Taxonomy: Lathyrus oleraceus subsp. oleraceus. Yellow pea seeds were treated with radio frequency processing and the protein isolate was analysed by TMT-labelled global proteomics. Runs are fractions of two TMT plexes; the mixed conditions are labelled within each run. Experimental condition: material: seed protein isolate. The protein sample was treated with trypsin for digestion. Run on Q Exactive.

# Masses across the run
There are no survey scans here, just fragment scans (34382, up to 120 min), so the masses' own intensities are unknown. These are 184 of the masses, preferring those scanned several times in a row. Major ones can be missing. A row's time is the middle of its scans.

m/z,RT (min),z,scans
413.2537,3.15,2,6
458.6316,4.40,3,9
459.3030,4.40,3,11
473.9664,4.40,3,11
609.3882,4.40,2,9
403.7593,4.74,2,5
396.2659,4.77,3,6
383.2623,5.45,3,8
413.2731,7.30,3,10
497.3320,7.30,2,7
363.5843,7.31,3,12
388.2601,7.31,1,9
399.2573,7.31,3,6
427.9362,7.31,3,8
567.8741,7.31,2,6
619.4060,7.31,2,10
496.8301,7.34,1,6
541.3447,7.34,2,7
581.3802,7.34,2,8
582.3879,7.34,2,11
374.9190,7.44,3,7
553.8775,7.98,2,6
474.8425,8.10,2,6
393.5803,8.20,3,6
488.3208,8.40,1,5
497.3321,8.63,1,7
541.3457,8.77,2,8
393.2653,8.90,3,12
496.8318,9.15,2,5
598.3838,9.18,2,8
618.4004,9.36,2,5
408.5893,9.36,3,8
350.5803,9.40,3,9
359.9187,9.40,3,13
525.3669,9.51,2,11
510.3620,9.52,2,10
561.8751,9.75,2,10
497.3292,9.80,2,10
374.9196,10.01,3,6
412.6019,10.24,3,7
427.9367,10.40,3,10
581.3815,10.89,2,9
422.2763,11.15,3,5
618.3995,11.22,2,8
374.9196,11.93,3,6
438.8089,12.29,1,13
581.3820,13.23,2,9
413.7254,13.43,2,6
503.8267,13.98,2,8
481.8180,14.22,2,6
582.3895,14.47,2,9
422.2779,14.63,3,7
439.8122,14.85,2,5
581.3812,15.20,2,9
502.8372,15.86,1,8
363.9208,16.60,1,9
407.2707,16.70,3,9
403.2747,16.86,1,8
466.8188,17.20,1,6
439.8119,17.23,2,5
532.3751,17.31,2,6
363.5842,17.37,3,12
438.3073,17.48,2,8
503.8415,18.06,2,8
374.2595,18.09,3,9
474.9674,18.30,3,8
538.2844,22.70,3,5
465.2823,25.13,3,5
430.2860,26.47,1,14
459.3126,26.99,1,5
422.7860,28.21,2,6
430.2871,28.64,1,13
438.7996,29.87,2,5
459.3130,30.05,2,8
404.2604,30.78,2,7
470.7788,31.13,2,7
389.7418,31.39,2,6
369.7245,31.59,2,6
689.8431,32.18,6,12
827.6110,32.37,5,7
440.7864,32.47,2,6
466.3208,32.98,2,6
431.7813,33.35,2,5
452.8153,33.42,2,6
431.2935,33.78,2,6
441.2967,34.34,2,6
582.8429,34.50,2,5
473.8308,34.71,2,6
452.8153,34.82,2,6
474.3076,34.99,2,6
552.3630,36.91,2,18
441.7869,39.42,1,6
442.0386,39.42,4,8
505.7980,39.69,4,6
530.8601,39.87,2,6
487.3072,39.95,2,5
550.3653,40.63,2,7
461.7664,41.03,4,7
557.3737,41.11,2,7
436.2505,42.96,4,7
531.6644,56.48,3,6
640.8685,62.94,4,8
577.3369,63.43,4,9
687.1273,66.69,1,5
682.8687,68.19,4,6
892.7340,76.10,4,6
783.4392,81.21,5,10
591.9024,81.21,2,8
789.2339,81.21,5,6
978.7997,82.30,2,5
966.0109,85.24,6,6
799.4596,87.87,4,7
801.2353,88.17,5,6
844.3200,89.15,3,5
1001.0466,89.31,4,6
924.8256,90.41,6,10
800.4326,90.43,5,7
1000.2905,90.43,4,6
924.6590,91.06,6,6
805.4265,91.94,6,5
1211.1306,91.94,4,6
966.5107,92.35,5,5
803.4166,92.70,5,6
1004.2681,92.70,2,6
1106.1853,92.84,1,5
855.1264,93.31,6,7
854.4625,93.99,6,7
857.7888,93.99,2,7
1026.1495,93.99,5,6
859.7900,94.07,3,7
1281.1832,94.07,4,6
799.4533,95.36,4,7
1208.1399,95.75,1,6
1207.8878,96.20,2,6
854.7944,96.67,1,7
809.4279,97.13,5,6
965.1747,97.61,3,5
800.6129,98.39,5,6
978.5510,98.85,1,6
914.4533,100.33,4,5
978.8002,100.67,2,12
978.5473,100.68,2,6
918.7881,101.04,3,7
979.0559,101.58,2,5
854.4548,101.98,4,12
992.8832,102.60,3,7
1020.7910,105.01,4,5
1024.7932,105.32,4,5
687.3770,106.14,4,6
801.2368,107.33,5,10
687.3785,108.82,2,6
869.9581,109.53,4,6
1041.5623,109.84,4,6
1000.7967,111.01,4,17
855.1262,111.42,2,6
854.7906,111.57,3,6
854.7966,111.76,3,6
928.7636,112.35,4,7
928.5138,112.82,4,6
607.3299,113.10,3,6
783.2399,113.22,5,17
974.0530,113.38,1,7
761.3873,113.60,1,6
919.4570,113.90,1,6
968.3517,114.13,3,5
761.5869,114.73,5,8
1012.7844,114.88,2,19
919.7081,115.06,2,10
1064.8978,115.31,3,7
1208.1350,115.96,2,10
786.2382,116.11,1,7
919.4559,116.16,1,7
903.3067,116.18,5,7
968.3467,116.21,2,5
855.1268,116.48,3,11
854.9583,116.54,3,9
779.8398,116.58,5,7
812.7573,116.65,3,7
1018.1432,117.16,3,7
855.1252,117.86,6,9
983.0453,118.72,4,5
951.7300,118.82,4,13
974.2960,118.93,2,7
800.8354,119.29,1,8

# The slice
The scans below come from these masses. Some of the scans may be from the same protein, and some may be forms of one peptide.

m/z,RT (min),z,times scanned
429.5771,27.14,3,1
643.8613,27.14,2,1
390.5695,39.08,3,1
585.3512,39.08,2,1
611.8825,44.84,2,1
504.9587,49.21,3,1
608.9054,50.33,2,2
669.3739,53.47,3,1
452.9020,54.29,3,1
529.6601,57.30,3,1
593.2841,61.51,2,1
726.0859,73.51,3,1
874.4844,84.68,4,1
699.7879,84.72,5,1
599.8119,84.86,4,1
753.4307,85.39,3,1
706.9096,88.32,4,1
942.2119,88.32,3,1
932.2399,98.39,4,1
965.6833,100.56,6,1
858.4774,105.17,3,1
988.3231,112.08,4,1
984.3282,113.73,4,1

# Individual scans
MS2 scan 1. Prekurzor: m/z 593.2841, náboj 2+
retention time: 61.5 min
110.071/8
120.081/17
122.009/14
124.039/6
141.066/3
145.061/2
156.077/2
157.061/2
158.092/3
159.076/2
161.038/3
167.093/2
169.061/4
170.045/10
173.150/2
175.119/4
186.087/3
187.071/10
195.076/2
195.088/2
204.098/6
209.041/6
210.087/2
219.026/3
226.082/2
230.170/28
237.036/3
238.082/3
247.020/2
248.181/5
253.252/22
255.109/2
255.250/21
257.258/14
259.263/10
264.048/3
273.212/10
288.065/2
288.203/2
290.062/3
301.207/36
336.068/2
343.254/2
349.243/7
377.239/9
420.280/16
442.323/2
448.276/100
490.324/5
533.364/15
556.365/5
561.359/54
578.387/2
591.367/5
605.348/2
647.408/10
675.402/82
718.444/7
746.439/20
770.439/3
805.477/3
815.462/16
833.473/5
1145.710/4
Candidate sequences:
  [+229.1629]-AFINASC[+45.9877]NA	90%
From: 60S ribosomal protein L10 (KIW84_021974, A0A9D5B626)
Labelled peaks: imm. F at 120.081, int. AS-H2O at 141.066, int. AS at 159.076, y2-H2O at 186.087, y2-NH3 at 187.071, y2 at 204.098, int. SC[+45.9877]-CO at 209.041, int. SC[+45.9877]-H2O at 219.026, cleaved tag at 230.170, int. SC[+45.9877] at 237.036, int. C[+45.9877]N at 264.048, a1 at 273.212, b1 at 301.207, y3-NH3 at 336.068, a2 at 420.280, b2 at 448.276, a3 at 533.364, b3 at 561.359, a4 at 647.408, b4 at 675.402, a5 at 718.444, b5 at 746.439, a6 at 805.477, b6-H2O at 815.462, b6 at 833.473

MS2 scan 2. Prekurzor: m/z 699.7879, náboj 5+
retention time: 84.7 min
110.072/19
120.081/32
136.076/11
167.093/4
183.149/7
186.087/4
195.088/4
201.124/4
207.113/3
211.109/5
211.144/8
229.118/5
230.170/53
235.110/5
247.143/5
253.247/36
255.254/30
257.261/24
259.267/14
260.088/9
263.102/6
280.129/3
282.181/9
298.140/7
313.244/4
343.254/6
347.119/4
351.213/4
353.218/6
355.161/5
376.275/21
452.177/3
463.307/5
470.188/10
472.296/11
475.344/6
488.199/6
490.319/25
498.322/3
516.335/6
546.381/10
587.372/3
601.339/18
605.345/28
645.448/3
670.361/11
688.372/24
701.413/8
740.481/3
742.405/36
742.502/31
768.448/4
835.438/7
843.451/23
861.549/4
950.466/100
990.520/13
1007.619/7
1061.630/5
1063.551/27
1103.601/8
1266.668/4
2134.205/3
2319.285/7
Candidate sequences:
  [TMT6plex]-LEESFDLINAGTK[TMT6plex]PLAAYLFTHDNK[TMT6plex]	99%
From: Aldehyde dehydrogenase (KIW84_052623, A0A9D5AFH7)
Labelled peaks: imm. H at 110.072, imm. F at 120.081, imm. Y at 136.076, int. PL-CO at 183.149, int. NA at 186.087, int. DL-CO at 201.124, int. SF-CO at 207.113, int. PL at 211.144, int. DL at 229.118, cleaved tag at 230.170, int. SF at 235.110, int. FD at 263.102, int. PLA at 282.181, b1 at 343.254, int. PLAA at 353.218, y1 at 376.275, b2 at 472.296, y2 at 490.319, int. GTK[TMT6plex]-H2O at 498.322, int. GTK[TMT6plex] at 516.335, int. AGTK[TMT6plex] at 587.372, b3 at 601.339, y3 at 605.345, b4-H2O at 670.361, b4 at 688.372, y4 at 742.405, b5 at 835.438, y5 at 843.451, b6 at 950.466, y6 at 990.520, b7 at 1063.551, y7 at 1103.601, y8 at 1266.668, y15 at 2134.205, y17 at 2319.285

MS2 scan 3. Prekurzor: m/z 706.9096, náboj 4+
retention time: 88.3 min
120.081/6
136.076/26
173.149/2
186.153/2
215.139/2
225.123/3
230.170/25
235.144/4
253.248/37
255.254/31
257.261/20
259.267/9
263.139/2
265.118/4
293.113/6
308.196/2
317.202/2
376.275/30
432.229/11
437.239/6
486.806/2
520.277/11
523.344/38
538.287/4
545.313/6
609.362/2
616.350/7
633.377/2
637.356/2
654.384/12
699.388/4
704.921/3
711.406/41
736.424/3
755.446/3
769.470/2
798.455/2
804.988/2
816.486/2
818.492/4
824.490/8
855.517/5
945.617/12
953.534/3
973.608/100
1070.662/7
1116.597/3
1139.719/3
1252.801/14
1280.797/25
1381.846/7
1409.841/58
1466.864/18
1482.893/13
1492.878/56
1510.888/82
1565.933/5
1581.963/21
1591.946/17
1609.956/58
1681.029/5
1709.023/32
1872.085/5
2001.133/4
Candidate sequences:
  [TMT6plex]-SDLAK[TMT6plex]PPLETVVYEIGMFK[TMT6plex]	99%
From: Aldehyde dehydrogenase (KIW84_052623, A0A9D5AFH7)
Labelled peaks: imm. F at 120.081, imm. Y at 136.076, cleaved tag at 230.170, int. VY-CO at 235.144, int. VY at 263.139, int. YE-CO at 265.118, int. YE at 293.113, int. PPL at 308.196, b1 at 317.202, y1 at 376.275, b2 at 432.229, int. PPLE at 437.239, y2 at 523.344, int. PPLET at 538.287, b3 at 545.313, b4 at 616.350, y3-NH3 at 637.356, y3 at 654.384, y10-H2O++ at 699.388, y4 at 711.406, y5 at 824.490, a5 at 945.617, y6 at 953.534, b5 at 973.608, b6 at 1070.662, y7 at 1116.597, a8 at 1252.801, b8 at 1280.797, a9 at 1381.846, b9 at 1409.841, a10 at 1482.893, b10-H2O at 1492.878, b10 at 1510.888, a11 at 1581.963, b11-H2O at 1591.946, b11 at 1609.956, a12 at 1681.029, b12 at 1709.023, b13 at 1872.085, b14 at 2001.133

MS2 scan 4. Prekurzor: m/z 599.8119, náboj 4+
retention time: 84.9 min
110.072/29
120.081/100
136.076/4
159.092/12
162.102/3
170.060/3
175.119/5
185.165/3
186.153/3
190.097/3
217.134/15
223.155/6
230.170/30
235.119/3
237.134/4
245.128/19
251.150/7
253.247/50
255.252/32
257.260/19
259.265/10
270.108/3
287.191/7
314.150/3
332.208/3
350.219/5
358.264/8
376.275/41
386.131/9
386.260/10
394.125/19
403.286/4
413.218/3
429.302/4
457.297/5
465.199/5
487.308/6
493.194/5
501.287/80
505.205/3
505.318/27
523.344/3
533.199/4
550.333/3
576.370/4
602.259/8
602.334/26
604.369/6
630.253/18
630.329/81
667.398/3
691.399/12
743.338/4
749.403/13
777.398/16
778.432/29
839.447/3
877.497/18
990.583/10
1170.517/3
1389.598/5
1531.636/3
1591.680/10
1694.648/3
Candidate sequences:
  [+229.1629]-GVDEFPFC[+45.9877]VHLVSWEK[+229.1629]	90%
From: 60S ribosomal protein L10 (KIW84_021974, A0A9D5B626)
Labelled peaks: imm. H at 110.072, imm. F at 120.081, imm. W at 159.092, int. FP-CO at 217.134, int. HL-CO at 223.155, cleaved tag at 230.170, int. VH at 237.134, int. FP at 245.128, int. HL at 251.150, b1 at 287.191, int. VHL at 350.219, a2 at 358.264, y1 at 376.275, int. C[+45.9877]VH at 386.131, b2 at 386.260, int. PFC[+45.9877] at 394.125, y2-H2O at 487.308, int. PFC[+45.9877]V at 493.194, b3 at 501.287, y2 at 505.318, int. FC[+45.9877]VH at 533.199, a4 at 602.334, int. PFC[+45.9877]VH at 630.253, b4 at 630.329, y3 at 691.399, int. PFC[+45.9877]VHL at 743.338, a5 at 749.403, b5 at 777.398, y4 at 778.432, y5 at 877.497, y6 at 990.583, b8 at 1170.517

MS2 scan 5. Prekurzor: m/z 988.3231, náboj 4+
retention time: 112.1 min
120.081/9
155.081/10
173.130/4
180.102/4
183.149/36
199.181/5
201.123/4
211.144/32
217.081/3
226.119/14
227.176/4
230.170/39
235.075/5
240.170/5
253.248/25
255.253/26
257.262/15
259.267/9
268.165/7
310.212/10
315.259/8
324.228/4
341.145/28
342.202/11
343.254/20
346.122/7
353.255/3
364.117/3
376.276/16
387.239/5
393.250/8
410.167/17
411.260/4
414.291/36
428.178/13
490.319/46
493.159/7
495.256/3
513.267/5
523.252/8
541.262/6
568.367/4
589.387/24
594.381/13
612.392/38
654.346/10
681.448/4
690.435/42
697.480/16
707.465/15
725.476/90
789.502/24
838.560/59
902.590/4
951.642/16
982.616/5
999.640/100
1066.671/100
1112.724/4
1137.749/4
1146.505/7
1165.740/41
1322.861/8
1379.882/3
Candidate sequences:
  [TMT6plex]-IAPTILLDVPQDSLIM[Oxidation]SEEIFGPLLPIVTVNK[TMT6plex]	99%
From: Aldehyde dehydrogenase (KIW84_052623, A0A9D5AFH7)
Labelled peaks: imm. F at 120.081, int. GP at 155.081, int. SL-CO at 173.130, int. PL-CO at 183.149, int. IL-CO at 199.181, int. SL at 201.123, int. PL at 211.144, int. SE at 217.081, int. PQ at 226.119, int. IL at 227.176, cleaved tag at 230.170, int. M[Oxidation]S at 235.075, int. GPL at 268.165, int. PIV at 310.212, a1 at 315.259, int. PLL at 324.228, int. PQD at 341.145, int. LLD at 342.202, b1 at 343.254, int. SEE at 346.122, int. M[Oxidation]SE at 364.117, y1 at 376.276, int. PIVT at 411.260, b2 at 414.291, int. PQDS at 428.178, y2 at 490.319, int. M[Oxidation]SEE at 493.159, int. PQDSL at 541.262, y3 at 589.387, b4-H2O at 594.381, b4 at 612.392, int. PQDSLI at 654.346, y4 at 690.435, a5 at 697.480, b5-H2O at 707.465, b5 at 725.476, y5 at 789.502, b6 at 838.560, y6 at 902.590, b7 at 951.642, y7-NH3 at 982.616, y7 at 999.640, b8 at 1066.671, y8 at 1112.724, a9 at 1137.749, b9 at 1165.740, y10 at 1322.861, y11 at 1379.882

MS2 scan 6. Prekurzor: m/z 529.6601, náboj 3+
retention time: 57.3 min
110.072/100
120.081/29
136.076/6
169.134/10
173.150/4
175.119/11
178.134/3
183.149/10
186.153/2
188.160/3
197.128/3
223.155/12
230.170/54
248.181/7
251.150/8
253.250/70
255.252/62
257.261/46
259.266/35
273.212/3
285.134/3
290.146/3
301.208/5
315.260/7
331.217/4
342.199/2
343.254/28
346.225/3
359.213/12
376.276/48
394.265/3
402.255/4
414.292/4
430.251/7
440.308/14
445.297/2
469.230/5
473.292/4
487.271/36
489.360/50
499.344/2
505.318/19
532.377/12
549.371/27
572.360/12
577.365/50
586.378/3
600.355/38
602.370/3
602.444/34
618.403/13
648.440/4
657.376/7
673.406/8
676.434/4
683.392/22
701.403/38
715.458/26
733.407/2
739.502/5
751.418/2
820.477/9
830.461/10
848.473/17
Candidate sequences:
  [TMT6plex]-EAGLTFHLLK[TMT6plex]	99%
From: Chalcone synthase 5 (CHS5, O23884) (or a close relative)
Labelled peaks: imm. H at 110.072, imm. F at 120.081, int. HL-CO at 223.155, cleaved tag at 230.170, int. HL at 251.150, int. FH at 285.134, a1 at 331.217, b1 at 359.213, y1 at 376.276, a2 at 402.255, b2 at 430.251, b3 at 487.271, y2 at 489.360, a4 at 572.360, b4 at 600.355, y3 at 602.444, a5 at 673.406, b5-H2O at 683.392, b5 at 701.403, y4 at 739.502, a6 at 820.477, b6-H2O at 830.461, b6 at 848.473
Another precursor seems to contribute: [TMT6plex]-LPHVPVPLEK[TMT6plex], charge 3, m/z 529.67; its peaks: b2 at 440.308, y2 at 505.318, b3 at 577.365, y3 at 618.403, b4 at 676.434, y4 at 715.458

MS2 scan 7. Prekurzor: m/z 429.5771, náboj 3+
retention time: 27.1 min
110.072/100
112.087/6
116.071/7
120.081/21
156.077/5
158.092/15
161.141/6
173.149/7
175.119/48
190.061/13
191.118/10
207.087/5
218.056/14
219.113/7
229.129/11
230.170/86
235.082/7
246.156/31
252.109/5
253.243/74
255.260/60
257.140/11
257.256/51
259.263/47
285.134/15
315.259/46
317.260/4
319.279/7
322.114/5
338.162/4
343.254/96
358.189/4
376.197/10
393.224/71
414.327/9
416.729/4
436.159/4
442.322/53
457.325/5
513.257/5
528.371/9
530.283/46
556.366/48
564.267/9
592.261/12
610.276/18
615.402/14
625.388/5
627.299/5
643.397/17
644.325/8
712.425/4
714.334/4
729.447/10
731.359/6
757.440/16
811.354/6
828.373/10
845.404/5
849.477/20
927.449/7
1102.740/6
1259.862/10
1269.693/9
Candidate sequences:
  [TMT6plex]-IVNSNHFAR	99%
From: Aldehyde dehydrogenase (KIW84_052623, A0A9D5AFH7)
Labelled peaks: imm. H at 110.072, imm. R-NH3 at 112.087, imm. F at 120.081, y1-NH3 at 158.092, y1 at 175.119, int. FA-CO at 191.118, int. FA at 219.113, y2-NH3 at 229.129, cleaved tag at 230.170, y2 at 246.156, int. NH at 252.109, int. HF-CO at 257.140, int. HF at 285.134, a1 at 315.259, b1 at 343.254, y3-NH3 at 376.197, y3 at 393.224, a2 at 414.327, b2 at 442.322, y4-NH3 at 513.257, a3 at 528.371, y4 at 530.283, b3 at 556.366, a4 at 615.402, b4-H2O at 625.388, y5-NH3 at 627.299, b4 at 643.397, y5 at 644.325, y6-NH3 at 714.334, a5 at 729.447, y6 at 731.359, b5 at 757.440, y7-NH3 at 828.373, y7 at 845.404, y8-NH3 at 927.449

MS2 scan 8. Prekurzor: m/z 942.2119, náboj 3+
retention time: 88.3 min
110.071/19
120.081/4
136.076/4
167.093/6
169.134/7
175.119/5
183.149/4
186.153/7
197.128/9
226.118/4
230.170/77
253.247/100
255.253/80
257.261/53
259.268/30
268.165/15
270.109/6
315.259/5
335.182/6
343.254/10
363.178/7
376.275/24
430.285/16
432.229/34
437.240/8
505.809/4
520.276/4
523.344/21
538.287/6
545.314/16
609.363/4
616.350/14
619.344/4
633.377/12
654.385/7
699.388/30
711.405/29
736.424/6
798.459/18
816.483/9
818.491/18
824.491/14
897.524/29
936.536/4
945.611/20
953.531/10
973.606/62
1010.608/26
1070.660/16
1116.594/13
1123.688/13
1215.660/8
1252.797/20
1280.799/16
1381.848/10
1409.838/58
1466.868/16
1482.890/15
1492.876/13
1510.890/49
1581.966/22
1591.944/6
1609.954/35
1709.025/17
The same neutral mass as scan 3, in a different charge state and at about the same time. The peaks in common include that scan's b12, y1, y2, y3, y4, y5, y6 and y7.
Candidate sequences:
  [TMT6plex]-SDLAK[TMT6plex]PPLETVVYEIGMFK[TMT6plex]	99%
From: Aldehyde dehydrogenase (KIW84_052623, A0A9D5AFH7)
Labelled peaks: imm. F at 120.081, imm. Y at 136.076, cleaved tag at 230.170, y1 at 376.275, b2 at 432.229, int. PPLE at 437.240, y2 at 523.344, int. PPLET at 538.287, b3 at 545.314, b4 at 616.350, y3 at 654.385, y10-H2O++ at 699.388, y4 at 711.405, y5 at 824.491, a5 at 945.611, y6 at 953.531, b5 at 973.606, b6 at 1070.660, y7 at 1116.594, y8 at 1215.660, a8 at 1252.797, b8 at 1280.799, a9 at 1381.848, b9 at 1409.838, a10 at 1482.890, b10-H2O at 1492.876, b10 at 1510.890, a11 at 1581.966, b11-H2O at 1591.944, b11 at 1609.954, b12 at 1709.025

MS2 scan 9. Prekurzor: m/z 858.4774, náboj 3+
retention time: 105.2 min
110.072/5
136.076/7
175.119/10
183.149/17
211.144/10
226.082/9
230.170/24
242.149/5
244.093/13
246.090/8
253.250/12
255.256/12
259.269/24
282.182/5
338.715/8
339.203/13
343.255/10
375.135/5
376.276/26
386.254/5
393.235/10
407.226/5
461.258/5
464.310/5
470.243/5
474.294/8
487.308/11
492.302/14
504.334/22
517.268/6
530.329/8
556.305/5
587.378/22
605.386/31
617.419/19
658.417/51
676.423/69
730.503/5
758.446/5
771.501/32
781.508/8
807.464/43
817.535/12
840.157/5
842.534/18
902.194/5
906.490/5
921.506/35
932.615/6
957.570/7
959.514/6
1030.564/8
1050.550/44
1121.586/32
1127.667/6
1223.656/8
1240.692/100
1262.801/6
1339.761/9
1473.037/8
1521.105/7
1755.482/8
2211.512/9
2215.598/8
Candidate sequences:
  [TMT6plex]-YVLAMNEAIVPLANSVEELLR	99%
From: a variant or close relative of HECT-type E3 ubiquitin transferase (KIW84_022051, A0A9D4YBI5)
Labelled peaks: imm. Y at 136.076, y1 at 175.119, int. PL-CO at 183.149, int. PL at 211.144, int. NE-H2O at 226.082, cleaved tag at 230.170, int. NE at 244.093, int. MN at 246.090, int. PLA at 282.182, int. MNE at 375.135, b1 at 393.235, a2 at 464.310, b2-H2O at 474.294, b2 at 492.302, y4 at 530.329, b3-H2O at 587.378, b3 at 605.386, b4-H2O at 658.417, b4 at 676.423, y6 at 758.446, b5 at 807.464, b6 at 921.506, y8 at 959.514, b7 at 1050.550, b8 at 1121.586, y11-NH3 at 1223.656, y11 at 1240.692, y12 at 1339.761

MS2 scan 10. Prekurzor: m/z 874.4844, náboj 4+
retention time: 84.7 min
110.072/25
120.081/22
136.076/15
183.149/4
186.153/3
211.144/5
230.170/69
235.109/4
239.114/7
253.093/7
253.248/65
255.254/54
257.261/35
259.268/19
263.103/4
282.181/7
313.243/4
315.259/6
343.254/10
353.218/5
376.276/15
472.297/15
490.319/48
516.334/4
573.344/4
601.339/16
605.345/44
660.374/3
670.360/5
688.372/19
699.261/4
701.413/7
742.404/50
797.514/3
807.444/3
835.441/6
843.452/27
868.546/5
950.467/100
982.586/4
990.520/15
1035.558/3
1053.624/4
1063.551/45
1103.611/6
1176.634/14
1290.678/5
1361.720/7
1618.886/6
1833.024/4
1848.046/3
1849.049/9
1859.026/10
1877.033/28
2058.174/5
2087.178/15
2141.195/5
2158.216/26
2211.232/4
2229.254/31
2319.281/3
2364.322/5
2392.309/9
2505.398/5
The same neutral mass as scan 2, in a different charge state and at about the same time. The peaks in common include that scan's y1, y2, y3, y4, y5, y6, y7 and y17.
Candidate sequences:
  [TMT6plex]-LEESFDLINAGTK[TMT6plex]PLAAYLFTHDNK[TMT6plex]	99%
From: Aldehyde dehydrogenase (KIW84_052623, A0A9D5AFH7)
Labelled peaks: imm. H at 110.072, imm. F at 120.081, imm. Y at 136.076, int. PL-CO at 183.149, int. PL at 211.144, cleaved tag at 230.170, int. SF at 235.109, int. TH at 239.114, int. HD at 253.093, int. FD at 263.103, int. PLA at 282.181, a1 at 315.259, b1 at 343.254, int. PLAA at 353.218, y1 at 376.276, b2 at 472.297, y2 at 490.319, int. GTK[TMT6plex] at 516.334, a3 at 573.344, b3 at 601.339, y3 at 605.345, a4 at 660.374, b4-H2O at 670.360, b4 at 688.372, y4 at 742.404, a5 at 807.444, b5 at 835.441, y5 at 843.452, b6 at 950.467, y6 at 990.520, a7 at 1035.558, b7 at 1063.551, y7 at 1103.611, b8 at 1176.634, b9 at 1290.678, b10 at 1361.720, y12 at 1618.886, a13 at 1849.049, b13-H2O at 1859.026, b13 at 1877.033, b15 at 2087.178, b16-NH3 at 2141.195, b16 at 2158.216, b17-H2O at 2211.232, b17 at 2229.254, y17 at 2319.281, a18 at 2364.322, b18 at 2392.309, b19 at 2505.398

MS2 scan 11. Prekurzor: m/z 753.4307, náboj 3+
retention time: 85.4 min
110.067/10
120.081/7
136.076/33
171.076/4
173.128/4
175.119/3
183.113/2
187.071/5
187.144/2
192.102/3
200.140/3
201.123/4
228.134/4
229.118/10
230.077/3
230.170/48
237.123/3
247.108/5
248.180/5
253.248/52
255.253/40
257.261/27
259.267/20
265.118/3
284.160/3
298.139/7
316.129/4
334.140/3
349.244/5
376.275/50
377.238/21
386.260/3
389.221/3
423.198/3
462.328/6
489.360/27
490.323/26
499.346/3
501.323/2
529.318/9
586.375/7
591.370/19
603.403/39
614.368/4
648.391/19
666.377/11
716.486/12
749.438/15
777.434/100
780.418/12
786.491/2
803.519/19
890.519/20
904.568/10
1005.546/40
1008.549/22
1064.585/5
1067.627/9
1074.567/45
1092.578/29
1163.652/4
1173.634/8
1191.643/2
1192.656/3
Candidate sequences:
  [TMT6plex]-FITGELDSVYTSLNLK[TMT6plex]	99%
From: soluble epoxide hydrolase (KIW84_030585, A0A9D5AWE8)
Labelled peaks: imm. F at 120.081, imm. Y at 136.076, int. SL-CO at 173.128, int. SL-H2O at 183.113, int. GE at 187.071, int. LN-CO at 200.140, int. SL at 201.123, int. LN at 228.134, int. LD at 229.118, cleaved tag at 230.170, int. YT-CO at 237.123, int. YT-H2O at 247.108, int. YT at 265.118, a1 at 349.244, y1 at 376.275, b1 at 377.238, a2 at 462.328, y2 at 489.360, b2 at 490.323, y3-NH3 at 586.375, b3 at 591.370, y3 at 603.403, b4 at 648.391, y4 at 716.486, a5 at 749.438, b5 at 777.434, y5-NH3 at 786.491, y5 at 803.519, b6 at 890.519, y6 at 904.568, b7 at 1005.546, a8 at 1064.585, y7 at 1067.627, b8-H2O at 1074.567, b8 at 1092.578, a9 at 1163.652, b9-H2O at 1173.634, b9 at 1191.643, b9 isotope at 1192.656

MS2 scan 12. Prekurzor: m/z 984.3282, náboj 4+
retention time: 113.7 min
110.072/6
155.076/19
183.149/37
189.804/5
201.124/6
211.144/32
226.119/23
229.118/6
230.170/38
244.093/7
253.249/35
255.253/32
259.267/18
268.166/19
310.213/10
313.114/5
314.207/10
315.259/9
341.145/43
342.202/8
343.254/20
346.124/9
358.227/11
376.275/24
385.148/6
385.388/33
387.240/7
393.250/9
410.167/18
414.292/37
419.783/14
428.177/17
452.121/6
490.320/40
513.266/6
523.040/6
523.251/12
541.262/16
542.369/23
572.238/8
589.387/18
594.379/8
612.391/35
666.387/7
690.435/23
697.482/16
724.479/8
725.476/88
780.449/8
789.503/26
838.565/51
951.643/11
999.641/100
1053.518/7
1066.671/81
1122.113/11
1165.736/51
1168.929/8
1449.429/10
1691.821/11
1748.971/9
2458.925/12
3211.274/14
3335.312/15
Against scan 5, the neutral mass is about 15.98 Da lighter. The peaks in common include scan 5's b8, b9, y1, y2, y3, y4, y5 and y7.
Candidate sequences:
  [TMT6plex]-IAPTILLDVPQDSLIMSEEIFGPLLPIVTVNK[TMT6plex]	90%
From: Aldehyde dehydrogenase (KIW84_052623, A0A9D5AFH7)
Labelled peaks: int. PL-CO at 183.149, int. SL at 201.124, int. PL at 211.144, int. PQ at 226.119, int. LD at 229.118, cleaved tag at 230.170, int. QD at 244.093, int. GPL at 268.166, int. PIV at 310.213, int. SLI at 314.207, a1 at 315.259, int. PQD at 341.145, int. LLD at 342.202, b1 at 343.254, int. SEE at 346.124, y1 at 376.275, b2 at 414.292, int. PQDS at 428.177, y2 at 490.320, int. PQDSL at 541.262, y3 at 589.387, b4-H2O at 594.379, b4 at 612.391, y4 at 690.435, a5 at 697.482, b5 at 725.476, y5 at 789.503, b6 at 838.565, b7 at 951.643, y7 at 999.641, b8 at 1066.671, b9 at 1165.736

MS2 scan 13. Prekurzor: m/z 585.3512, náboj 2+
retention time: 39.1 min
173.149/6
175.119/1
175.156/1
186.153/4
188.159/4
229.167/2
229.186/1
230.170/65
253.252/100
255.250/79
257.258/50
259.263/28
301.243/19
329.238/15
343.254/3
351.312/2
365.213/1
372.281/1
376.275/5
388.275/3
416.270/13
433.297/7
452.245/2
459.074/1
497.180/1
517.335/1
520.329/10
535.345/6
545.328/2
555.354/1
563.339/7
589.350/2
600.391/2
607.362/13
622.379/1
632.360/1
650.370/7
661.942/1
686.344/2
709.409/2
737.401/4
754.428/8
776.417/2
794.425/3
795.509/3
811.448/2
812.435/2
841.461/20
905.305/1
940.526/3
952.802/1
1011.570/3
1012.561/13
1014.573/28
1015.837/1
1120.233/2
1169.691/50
Candidate sequences:
  [TMT6plex]-VSFSSGK[TMT6plex]	99%
From: Aldehyde dehydrogenase (KIW84_052623, A0A9D5AFH7)
Labelled peaks: cleaved tag at 230.170, a1 at 301.243, b1 at 329.238, y1 at 376.275, a2 at 388.275, b2 at 416.270, y2 at 433.297, y3 at 520.329, a3 at 535.345, b3-H2O at 545.328, b3 at 563.339, y4-H2O at 589.350, y4 at 607.362, a4 at 622.379, b4-H2O at 632.360, b4 at 650.370, a5 at 709.409, b5 at 737.401, y5 at 754.428, b6-H2O at 776.417, b6 at 794.425, y6 at 841.461, precursor at 1169.691

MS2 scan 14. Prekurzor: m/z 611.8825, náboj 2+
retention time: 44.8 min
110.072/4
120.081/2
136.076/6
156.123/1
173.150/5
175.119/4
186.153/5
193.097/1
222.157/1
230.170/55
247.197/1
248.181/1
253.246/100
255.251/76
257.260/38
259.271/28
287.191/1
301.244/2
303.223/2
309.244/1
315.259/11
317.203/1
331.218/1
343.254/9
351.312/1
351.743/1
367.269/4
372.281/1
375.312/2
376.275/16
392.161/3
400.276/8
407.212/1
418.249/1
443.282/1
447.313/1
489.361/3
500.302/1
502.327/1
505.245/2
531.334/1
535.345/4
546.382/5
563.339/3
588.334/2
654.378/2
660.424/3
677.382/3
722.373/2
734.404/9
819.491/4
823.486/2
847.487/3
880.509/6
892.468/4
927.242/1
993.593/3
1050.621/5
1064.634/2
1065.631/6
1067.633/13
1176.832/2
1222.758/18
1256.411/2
Candidate sequences:
  [TMT6plex]-LGYNGIK[TMT6plex]	99%
From: UTP-monosaccharide-1-phosphate uridylyltransferase (KIW84_052563, A0A9D5AHL3)
Labelled peaks: imm. Y at 136.076, cleaved tag at 230.170, a1 at 315.259, b1 at 343.254, a2 at 372.281, y1 at 376.275, b2 at 400.276, y2 at 489.361, a3 at 535.345, y3 at 546.382, b3 at 563.339, y4 at 660.424, b4 at 677.382, b5 at 734.404, a6 at 819.491, y5 at 823.486, b6 at 847.487, y6 at 880.509, precursor at 1222.758

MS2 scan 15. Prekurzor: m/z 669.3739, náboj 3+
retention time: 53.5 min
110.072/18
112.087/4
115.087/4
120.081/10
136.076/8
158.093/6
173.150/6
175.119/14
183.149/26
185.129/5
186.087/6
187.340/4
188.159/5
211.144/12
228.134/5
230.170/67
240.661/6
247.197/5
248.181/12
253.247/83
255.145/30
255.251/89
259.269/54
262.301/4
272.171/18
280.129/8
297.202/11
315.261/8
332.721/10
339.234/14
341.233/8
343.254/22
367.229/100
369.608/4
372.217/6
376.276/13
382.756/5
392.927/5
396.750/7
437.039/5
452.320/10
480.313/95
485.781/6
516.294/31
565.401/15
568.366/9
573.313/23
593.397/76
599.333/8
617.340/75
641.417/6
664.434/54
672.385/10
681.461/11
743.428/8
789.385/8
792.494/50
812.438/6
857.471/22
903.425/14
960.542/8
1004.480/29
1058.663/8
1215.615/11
Candidate sequences:
  [TMT6plex]-HLLAQPLTNGDTPFPR	99%
From: HECT-type E3 ubiquitin transferase (KIW84_022051, A0A9D4YBI5)
Labelled peaks: imm. H at 110.072, imm. R-NH3 at 112.087, imm. F at 120.081, y1-NH3 at 158.093, y1 at 175.119, int. PL-CO at 183.149, int. LA at 185.129, int. PL at 211.144, cleaved tag at 230.170, b2++ at 240.661, y2-NH3 at 255.145, y2 at 272.171, b3++ at 297.202, b4++ at 332.721, a1 at 339.234, b1 at 367.229, b5++ at 396.750, a2 at 452.320, b2 at 480.313, y4 at 516.294, a3 at 565.401, b3 at 593.397, y5-H2O at 599.333, y5 at 617.340, b4 at 664.434, y7 at 789.385, b5 at 792.494, y8 at 903.425, y9 at 1004.480

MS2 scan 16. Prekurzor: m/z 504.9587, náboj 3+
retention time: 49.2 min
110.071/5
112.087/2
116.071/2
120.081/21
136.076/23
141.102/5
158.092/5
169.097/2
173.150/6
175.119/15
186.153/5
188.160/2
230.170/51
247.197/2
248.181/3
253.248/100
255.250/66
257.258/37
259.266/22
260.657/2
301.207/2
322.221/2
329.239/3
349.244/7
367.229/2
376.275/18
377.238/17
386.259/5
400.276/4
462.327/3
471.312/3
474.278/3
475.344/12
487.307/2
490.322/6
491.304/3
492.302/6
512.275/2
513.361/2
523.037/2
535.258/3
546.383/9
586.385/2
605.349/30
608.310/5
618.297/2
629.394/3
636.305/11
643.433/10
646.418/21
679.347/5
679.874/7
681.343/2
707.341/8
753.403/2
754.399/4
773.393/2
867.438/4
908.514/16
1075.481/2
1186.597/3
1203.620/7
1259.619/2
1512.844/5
Candidate sequences:
  [TMT6plex]-FIDFDNK[TMT6plex]R	75%
  anything else	25%
From: HECT-type E3 ubiquitin transferase (KIW84_022051, A0A9D4YBI5), if the peptide is right
Labelled peaks: imm. R-NH3 at 112.087, imm. F at 120.081, y1-NH3 at 158.092, y1 at 175.119, cleaved tag at 230.170, a1 at 349.244, b1 at 377.238, a2 at 462.327, b2 at 490.322, y6++ at 512.275, b3 at 605.349, y3-NH3 at 629.394, y3 at 646.418, b5 at 867.438, y5 at 908.514

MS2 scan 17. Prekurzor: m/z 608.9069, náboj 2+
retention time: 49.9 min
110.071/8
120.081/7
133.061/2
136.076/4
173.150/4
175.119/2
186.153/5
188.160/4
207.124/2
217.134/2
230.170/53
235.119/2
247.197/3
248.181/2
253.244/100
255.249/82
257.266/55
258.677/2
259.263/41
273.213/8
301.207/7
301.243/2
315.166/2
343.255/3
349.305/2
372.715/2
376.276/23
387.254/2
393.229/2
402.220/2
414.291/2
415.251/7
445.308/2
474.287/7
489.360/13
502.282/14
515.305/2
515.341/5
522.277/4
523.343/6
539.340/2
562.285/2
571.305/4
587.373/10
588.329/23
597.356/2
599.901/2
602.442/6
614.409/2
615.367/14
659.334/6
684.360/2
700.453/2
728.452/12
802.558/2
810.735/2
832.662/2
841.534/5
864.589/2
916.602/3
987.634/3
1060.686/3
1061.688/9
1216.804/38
Candidate sequences:
  [TMT6plex]-ANSLILK[TMT6plex]	98%
From: UTP-monosaccharide-1-phosphate uridylyltransferase (KIW84_052563, A0A9D5AHL3)
Labelled peaks: cleaved tag at 230.170, a1 at 273.213, b1 at 301.207, y1 at 376.276, a2 at 387.254, b2 at 415.251, a3 at 474.287, y2 at 489.360, b3 at 502.282, a4 at 587.373, b4-H2O at 597.356, precursor-H2O++ at 599.901, y3 at 602.442, b4 at 615.367, a5 at 700.453, b5 at 728.452, y5 at 802.558, b6 at 841.534, y6 at 916.602, precursor at 1216.804

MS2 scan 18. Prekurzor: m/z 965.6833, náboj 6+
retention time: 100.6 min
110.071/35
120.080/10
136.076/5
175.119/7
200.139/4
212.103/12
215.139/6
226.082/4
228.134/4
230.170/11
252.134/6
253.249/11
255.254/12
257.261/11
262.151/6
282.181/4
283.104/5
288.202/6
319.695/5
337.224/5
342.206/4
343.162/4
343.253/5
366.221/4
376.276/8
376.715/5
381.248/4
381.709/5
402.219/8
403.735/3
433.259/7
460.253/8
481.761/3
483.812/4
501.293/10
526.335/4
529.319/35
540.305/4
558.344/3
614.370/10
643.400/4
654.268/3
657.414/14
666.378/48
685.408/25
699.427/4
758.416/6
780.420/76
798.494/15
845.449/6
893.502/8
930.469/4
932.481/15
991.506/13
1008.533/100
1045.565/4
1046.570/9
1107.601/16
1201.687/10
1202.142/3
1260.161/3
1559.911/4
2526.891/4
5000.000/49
Candidate sequences: unidentified

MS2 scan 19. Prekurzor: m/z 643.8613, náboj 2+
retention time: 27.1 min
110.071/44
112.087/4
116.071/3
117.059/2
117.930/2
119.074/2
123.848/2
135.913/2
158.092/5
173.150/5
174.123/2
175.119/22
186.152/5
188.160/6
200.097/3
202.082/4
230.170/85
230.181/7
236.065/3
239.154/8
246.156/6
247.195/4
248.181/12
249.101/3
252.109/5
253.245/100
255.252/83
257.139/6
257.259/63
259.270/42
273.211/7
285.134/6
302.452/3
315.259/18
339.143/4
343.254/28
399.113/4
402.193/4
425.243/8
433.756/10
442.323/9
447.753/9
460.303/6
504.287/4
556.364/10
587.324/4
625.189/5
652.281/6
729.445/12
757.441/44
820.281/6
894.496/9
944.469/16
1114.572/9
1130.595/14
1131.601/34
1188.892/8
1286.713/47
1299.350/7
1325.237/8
Same neutral mass as scan 7, at another charge and at about the same time. Recurring here: scan 7's b1, b2, b3, b5, y1 and y2.
Candidate sequences:
  [TMT6plex]-IVNSNHFAR	99%
From: Aldehyde dehydrogenase (KIW84_052623, A0A9D5AFH7)
Labelled peaks: imm. H at 110.071, imm. R-NH3 at 112.087, y1-NH3 at 158.092, y1 at 175.119, cleaved tag at 230.170, y2 at 246.156, a1 at 315.259, int. SNH at 339.143, b1 at 343.254, b2 at 442.323, b6++ at 447.753, b3 at 556.364, a5 at 729.445, b5 at 757.441, b6 at 894.496, y8 at 944.469, precursor at 1286.713

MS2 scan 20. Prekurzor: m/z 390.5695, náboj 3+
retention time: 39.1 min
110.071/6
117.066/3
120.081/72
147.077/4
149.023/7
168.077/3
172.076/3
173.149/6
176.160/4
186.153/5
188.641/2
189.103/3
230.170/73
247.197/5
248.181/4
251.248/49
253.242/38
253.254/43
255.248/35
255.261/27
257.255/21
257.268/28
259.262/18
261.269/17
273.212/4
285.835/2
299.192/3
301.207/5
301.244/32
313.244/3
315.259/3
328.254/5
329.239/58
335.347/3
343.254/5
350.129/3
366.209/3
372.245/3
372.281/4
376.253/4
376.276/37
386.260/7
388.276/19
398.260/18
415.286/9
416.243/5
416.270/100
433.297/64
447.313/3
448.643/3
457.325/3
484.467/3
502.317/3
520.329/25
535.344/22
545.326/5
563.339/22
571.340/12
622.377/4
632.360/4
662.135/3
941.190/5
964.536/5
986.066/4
Same neutral mass as scan 13, in a different charge state and at about the same time. Recurring here: that scan's b1, b2, b3, y1, y2 and y3.
Candidate sequences:
  [TMT6plex]-VSFSSGK[TMT6plex]	95%
From: Aldehyde dehydrogenase (KIW84_052623, A0A9D5AFH7)
Labelled peaks: imm. F at 120.081, y1++ at 188.641, cleaved tag at 230.170, a1 at 301.244, b1 at 329.239, y1 at 376.276, a2 at 388.276, b2-H2O at 398.260, y2-H2O at 415.286, b2 at 416.270, y2 at 433.297, y3-H2O at 502.317, y3 at 520.329, a3 at 535.344, b3-H2O at 545.326, b3 at 563.339, b4-H2O at 632.360

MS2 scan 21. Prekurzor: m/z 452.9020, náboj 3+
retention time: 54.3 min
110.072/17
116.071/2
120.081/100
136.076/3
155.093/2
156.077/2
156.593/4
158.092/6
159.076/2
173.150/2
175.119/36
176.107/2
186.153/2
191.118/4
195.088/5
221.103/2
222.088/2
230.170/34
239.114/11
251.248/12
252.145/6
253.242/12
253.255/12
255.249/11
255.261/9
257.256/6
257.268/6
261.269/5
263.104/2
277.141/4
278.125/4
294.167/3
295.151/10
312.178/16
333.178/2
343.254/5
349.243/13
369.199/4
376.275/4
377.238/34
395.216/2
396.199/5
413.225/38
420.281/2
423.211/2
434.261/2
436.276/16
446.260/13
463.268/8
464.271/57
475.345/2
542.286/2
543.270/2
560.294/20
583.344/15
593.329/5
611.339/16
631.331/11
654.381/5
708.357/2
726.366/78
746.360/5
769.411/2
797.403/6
Candidate sequences:
  [TMT6plex]-FSFDAFTHR	99%
From: Aldehyde dehydrogenase (KIW84_052623, A0A9D5AFH7)
Labelled peaks: imm. H at 110.072, imm. F at 120.081, y2++ at 156.593, y1-NH3 at 158.092, y1 at 175.119, int. TH-H2O at 221.103, cleaved tag at 230.170, int. TH at 239.114, int. FD at 263.104, y2-H2O at 294.167, y2-NH3 at 295.151, y2 at 312.178, a1 at 349.243, b1 at 377.238, y3-H2O at 395.216, y3-NH3 at 396.199, y3 at 413.225, a2 at 436.276, b2-H2O at 446.260, b2 at 464.271, y4-H2O at 542.286, y4-NH3 at 543.270, y4 at 560.294, a3 at 583.344, b3-H2O at 593.329, b3 at 611.339, y5 at 631.331, b4-H2O at 708.357, b4 at 726.366, y6 at 746.360, a5 at 769.411, b5 at 797.403

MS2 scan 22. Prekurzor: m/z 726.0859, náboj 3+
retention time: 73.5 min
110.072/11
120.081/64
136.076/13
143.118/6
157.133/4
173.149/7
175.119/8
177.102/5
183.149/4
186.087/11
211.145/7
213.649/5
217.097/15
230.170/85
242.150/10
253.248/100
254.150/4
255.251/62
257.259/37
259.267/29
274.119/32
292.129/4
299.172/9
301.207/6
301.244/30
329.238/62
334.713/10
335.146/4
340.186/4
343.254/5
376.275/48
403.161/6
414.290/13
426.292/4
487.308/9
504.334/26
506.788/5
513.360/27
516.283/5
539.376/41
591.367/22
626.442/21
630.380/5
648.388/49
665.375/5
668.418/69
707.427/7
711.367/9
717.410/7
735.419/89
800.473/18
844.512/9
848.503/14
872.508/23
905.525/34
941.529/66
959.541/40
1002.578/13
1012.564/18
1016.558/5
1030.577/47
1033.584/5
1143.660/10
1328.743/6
Candidate sequences:
  [TMT6plex]-VPLEGFSALQGISGSQK[TMT6plex]	99%
From: HECT-type E3 ubiquitin transferase (KIW84_022051, A0A9D4YBI5)
Labelled peaks: imm. F at 120.081, int. PL-CO at 183.149, int. QG at 186.087, int. PL at 211.145, cleaved tag at 230.170, int. LQ at 242.150, int. GFS-H2O at 274.119, int. GFS at 292.129, int. LQG at 299.172, a1 at 301.244, b1 at 329.238, int. PLE at 340.186, y1 at 376.275, b2 at 426.292, y2-NH3 at 487.308, y2 at 504.334, b3 at 539.376, y3 at 591.367, y4-H2O at 630.380, y4 at 648.388, b4 at 668.418, b5-H2O at 707.427, y5-H2O at 717.410, y5 at 735.419, a6 at 844.512, y6 at 848.503, b6 at 872.508, y7 at 905.525, b7-H2O at 941.529, b7 at 959.541, a8 at 1002.578, b8-H2O at 1012.564, y8-NH3 at 1016.558, b8 at 1030.577, y8 at 1033.584, b9 at 1143.660, b11 at 1328.743

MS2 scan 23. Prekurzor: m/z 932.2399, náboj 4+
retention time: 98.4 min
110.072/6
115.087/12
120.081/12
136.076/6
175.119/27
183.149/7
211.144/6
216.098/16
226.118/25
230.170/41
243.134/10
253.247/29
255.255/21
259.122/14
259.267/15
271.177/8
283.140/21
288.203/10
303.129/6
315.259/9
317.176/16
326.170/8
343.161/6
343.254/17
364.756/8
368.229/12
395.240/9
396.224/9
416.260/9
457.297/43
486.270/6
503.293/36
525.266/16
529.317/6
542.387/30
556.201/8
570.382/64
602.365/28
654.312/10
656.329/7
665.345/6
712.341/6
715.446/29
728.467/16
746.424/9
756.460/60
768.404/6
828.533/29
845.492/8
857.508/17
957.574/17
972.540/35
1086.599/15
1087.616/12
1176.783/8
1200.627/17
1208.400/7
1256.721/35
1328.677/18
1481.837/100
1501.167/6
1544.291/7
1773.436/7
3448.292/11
Candidate sequences:
  [TMT6plex]-LNLWTDNNQQSGGSNTSVVPQGLEELLVSQLR	99%
From: HECT-type E3 ubiquitin transferase (KIW84_022051, A0A9D4YBI5)
Labelled peaks: y1 at 175.119, int. QS at 216.098, int. PQ at 226.118, cleaved tag at 230.170, int. LE at 243.134, y2-NH3 at 271.177, int. PQG at 283.140, y2 at 288.203, int. SNT at 303.129, a1 at 315.259, b1 at 343.254, int. PQGL at 396.224, y3 at 416.260, b2 at 457.297, y4-NH3 at 486.270, y4 at 503.293, int. PQGLE at 525.266, a3 at 542.387, b3 at 570.382, y5 at 602.365, int. PQGLEE at 654.312, y6 at 715.446, a4 at 728.467, b4 at 756.460, y7 at 828.533, b5 at 857.508, y8 at 957.574, b6 at 972.540, b8 at 1200.627, y11 at 1256.721, b9 at 1328.677, y13 at 1481.837

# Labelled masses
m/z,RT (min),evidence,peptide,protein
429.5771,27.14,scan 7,[TMT6plex]-IVNSNHFAR,Aldehyde dehydrogenase (A0A9D5AFH7)
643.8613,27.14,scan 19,[TMT6plex]-IVNSNHFAR,Aldehyde dehydrogenase (A0A9D5AFH7)
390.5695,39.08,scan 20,[TMT6plex]-VSFSSGK[TMT6plex],Aldehyde dehydrogenase (A0A9D5AFH7)
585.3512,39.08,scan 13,[TMT6plex]-VSFSSGK[TMT6plex],Aldehyde dehydrogenase (A0A9D5AFH7)
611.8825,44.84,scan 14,[TMT6plex]-LGYNGIK[TMT6plex],UTP-monosaccharide-1-phosphate uridylyltransferase (A0A9D5AHL3)
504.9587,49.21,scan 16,[TMT6plex]-FIDFDNK[TMT6plex]R (uncertain),"HECT-type E3 ubiquitin transferase (A0A9D4YBI5), if the peptide is right"
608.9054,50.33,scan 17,[TMT6plex]-ANSLILK[TMT6plex],UTP-monosaccharide-1-phosphate uridylyltransferase (A0A9D5AHL3)
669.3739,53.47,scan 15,[TMT6plex]-HLLAQPLTNGDTPFPR,HECT-type E3 ubiquitin transferase (A0A9D4YBI5)
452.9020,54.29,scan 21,[TMT6plex]-FSFDAFTHR,Aldehyde dehydrogenase (A0A9D5AFH7)
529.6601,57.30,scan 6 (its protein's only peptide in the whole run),[TMT6plex]-EAGLTFHLLK[TMT6plex],CHS5 (or a close relative) (rests on one peptide)
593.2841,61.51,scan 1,[+229.1629]-AFINASC[+45.9877]NA,60S ribosomal protein L10 (A0A9D5B626)
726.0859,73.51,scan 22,[TMT6plex]-VPLEGFSALQGISGSQK[TMT6plex],HECT-type E3 ubiquitin transferase (A0A9D4YBI5)
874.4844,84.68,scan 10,[TMT6plex]-LEESFDLINAGTK[TMT6plex]PLAAYLFTHDNK[TMT6plex],Aldehyde dehydrogenase (A0A9D5AFH7)
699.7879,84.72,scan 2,[TMT6plex]-LEESFDLINAGTK[TMT6plex]PLAAYLFTHDNK[TMT6plex],Aldehyde dehydrogenase (A0A9D5AFH7)
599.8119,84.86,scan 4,[+229.1629]-GVDEFPFC[+45.9877]VHLVSWEK[+229.1629],60S ribosomal protein L10 (A0A9D5B626)
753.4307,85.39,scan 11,[TMT6plex]-FITGELDSVYTSLNLK[TMT6plex],soluble epoxide hydrolase (A0A9D5AWE8)
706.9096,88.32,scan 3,[TMT6plex]-SDLAK[TMT6plex]PPLETVVYEIGMFK[TMT6plex],Aldehyde dehydrogenase (A0A9D5AFH7)
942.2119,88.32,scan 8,[TMT6plex]-SDLAK[TMT6plex]PPLETVVYEIGMFK[TMT6plex],Aldehyde dehydrogenase (A0A9D5AFH7)
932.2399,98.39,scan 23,[TMT6plex]-LNLWTDNNQQSGGSNTSVVPQGLEELLVSQLR,HECT-type E3 ubiquitin transferase (A0A9D4YBI5)
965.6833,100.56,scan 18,unknown,-
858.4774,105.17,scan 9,[TMT6plex]-YVLAMNEAIVPLANSVEELLR,a variant or close relative of HECT-type E3 ubiquitin transferase (A0A9D4YBI5)
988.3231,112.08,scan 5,[TMT6plex]-IAPTILLDVPQDSLIM[Oxidation]SEEIFGPLLPIVTVNK[TMT6plex],Aldehyde dehydrogenase (A0A9D5AFH7)
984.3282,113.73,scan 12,[TMT6plex]-IAPTILLDVPQDSLIMSEEIFGPLLPIVTVNK[TMT6plex],Aldehyde dehydrogenase (A0A9D5AFH7)

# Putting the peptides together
- Scans 1 and 4: 2 peptides of 60S ribosomal protein L10 (KIW84_021974, A0A9D5B626). These scans cover residues 131-146 and 303-311 of its 311 residues.
- Scans 2, 3, 5, 7, 8, 10, 12, 13, 19, 20 and 21: 6 peptides of Aldehyde dehydrogenase (KIW84_052623, A0A9D5AFH7). These scans cover residues 17-23, 54-72, 290-298, 325-381 and 426-434 of its 480 residues.
- Scans 9, 15, 22 and 23: 4 peptides of HECT-type E3 ubiquitin transferase (KIW84_022051, A0A9D4YBI5) or of its close relatives. Scan 16 may belong here too.
- Scans 14 and 17: 2 peptides of UTP-monosaccharide-1-phosphate uridylyltransferase (KIW84_052563, A0A9D5AHL3). These scans cover residues 131-137 and 458-464 of its 600 residues.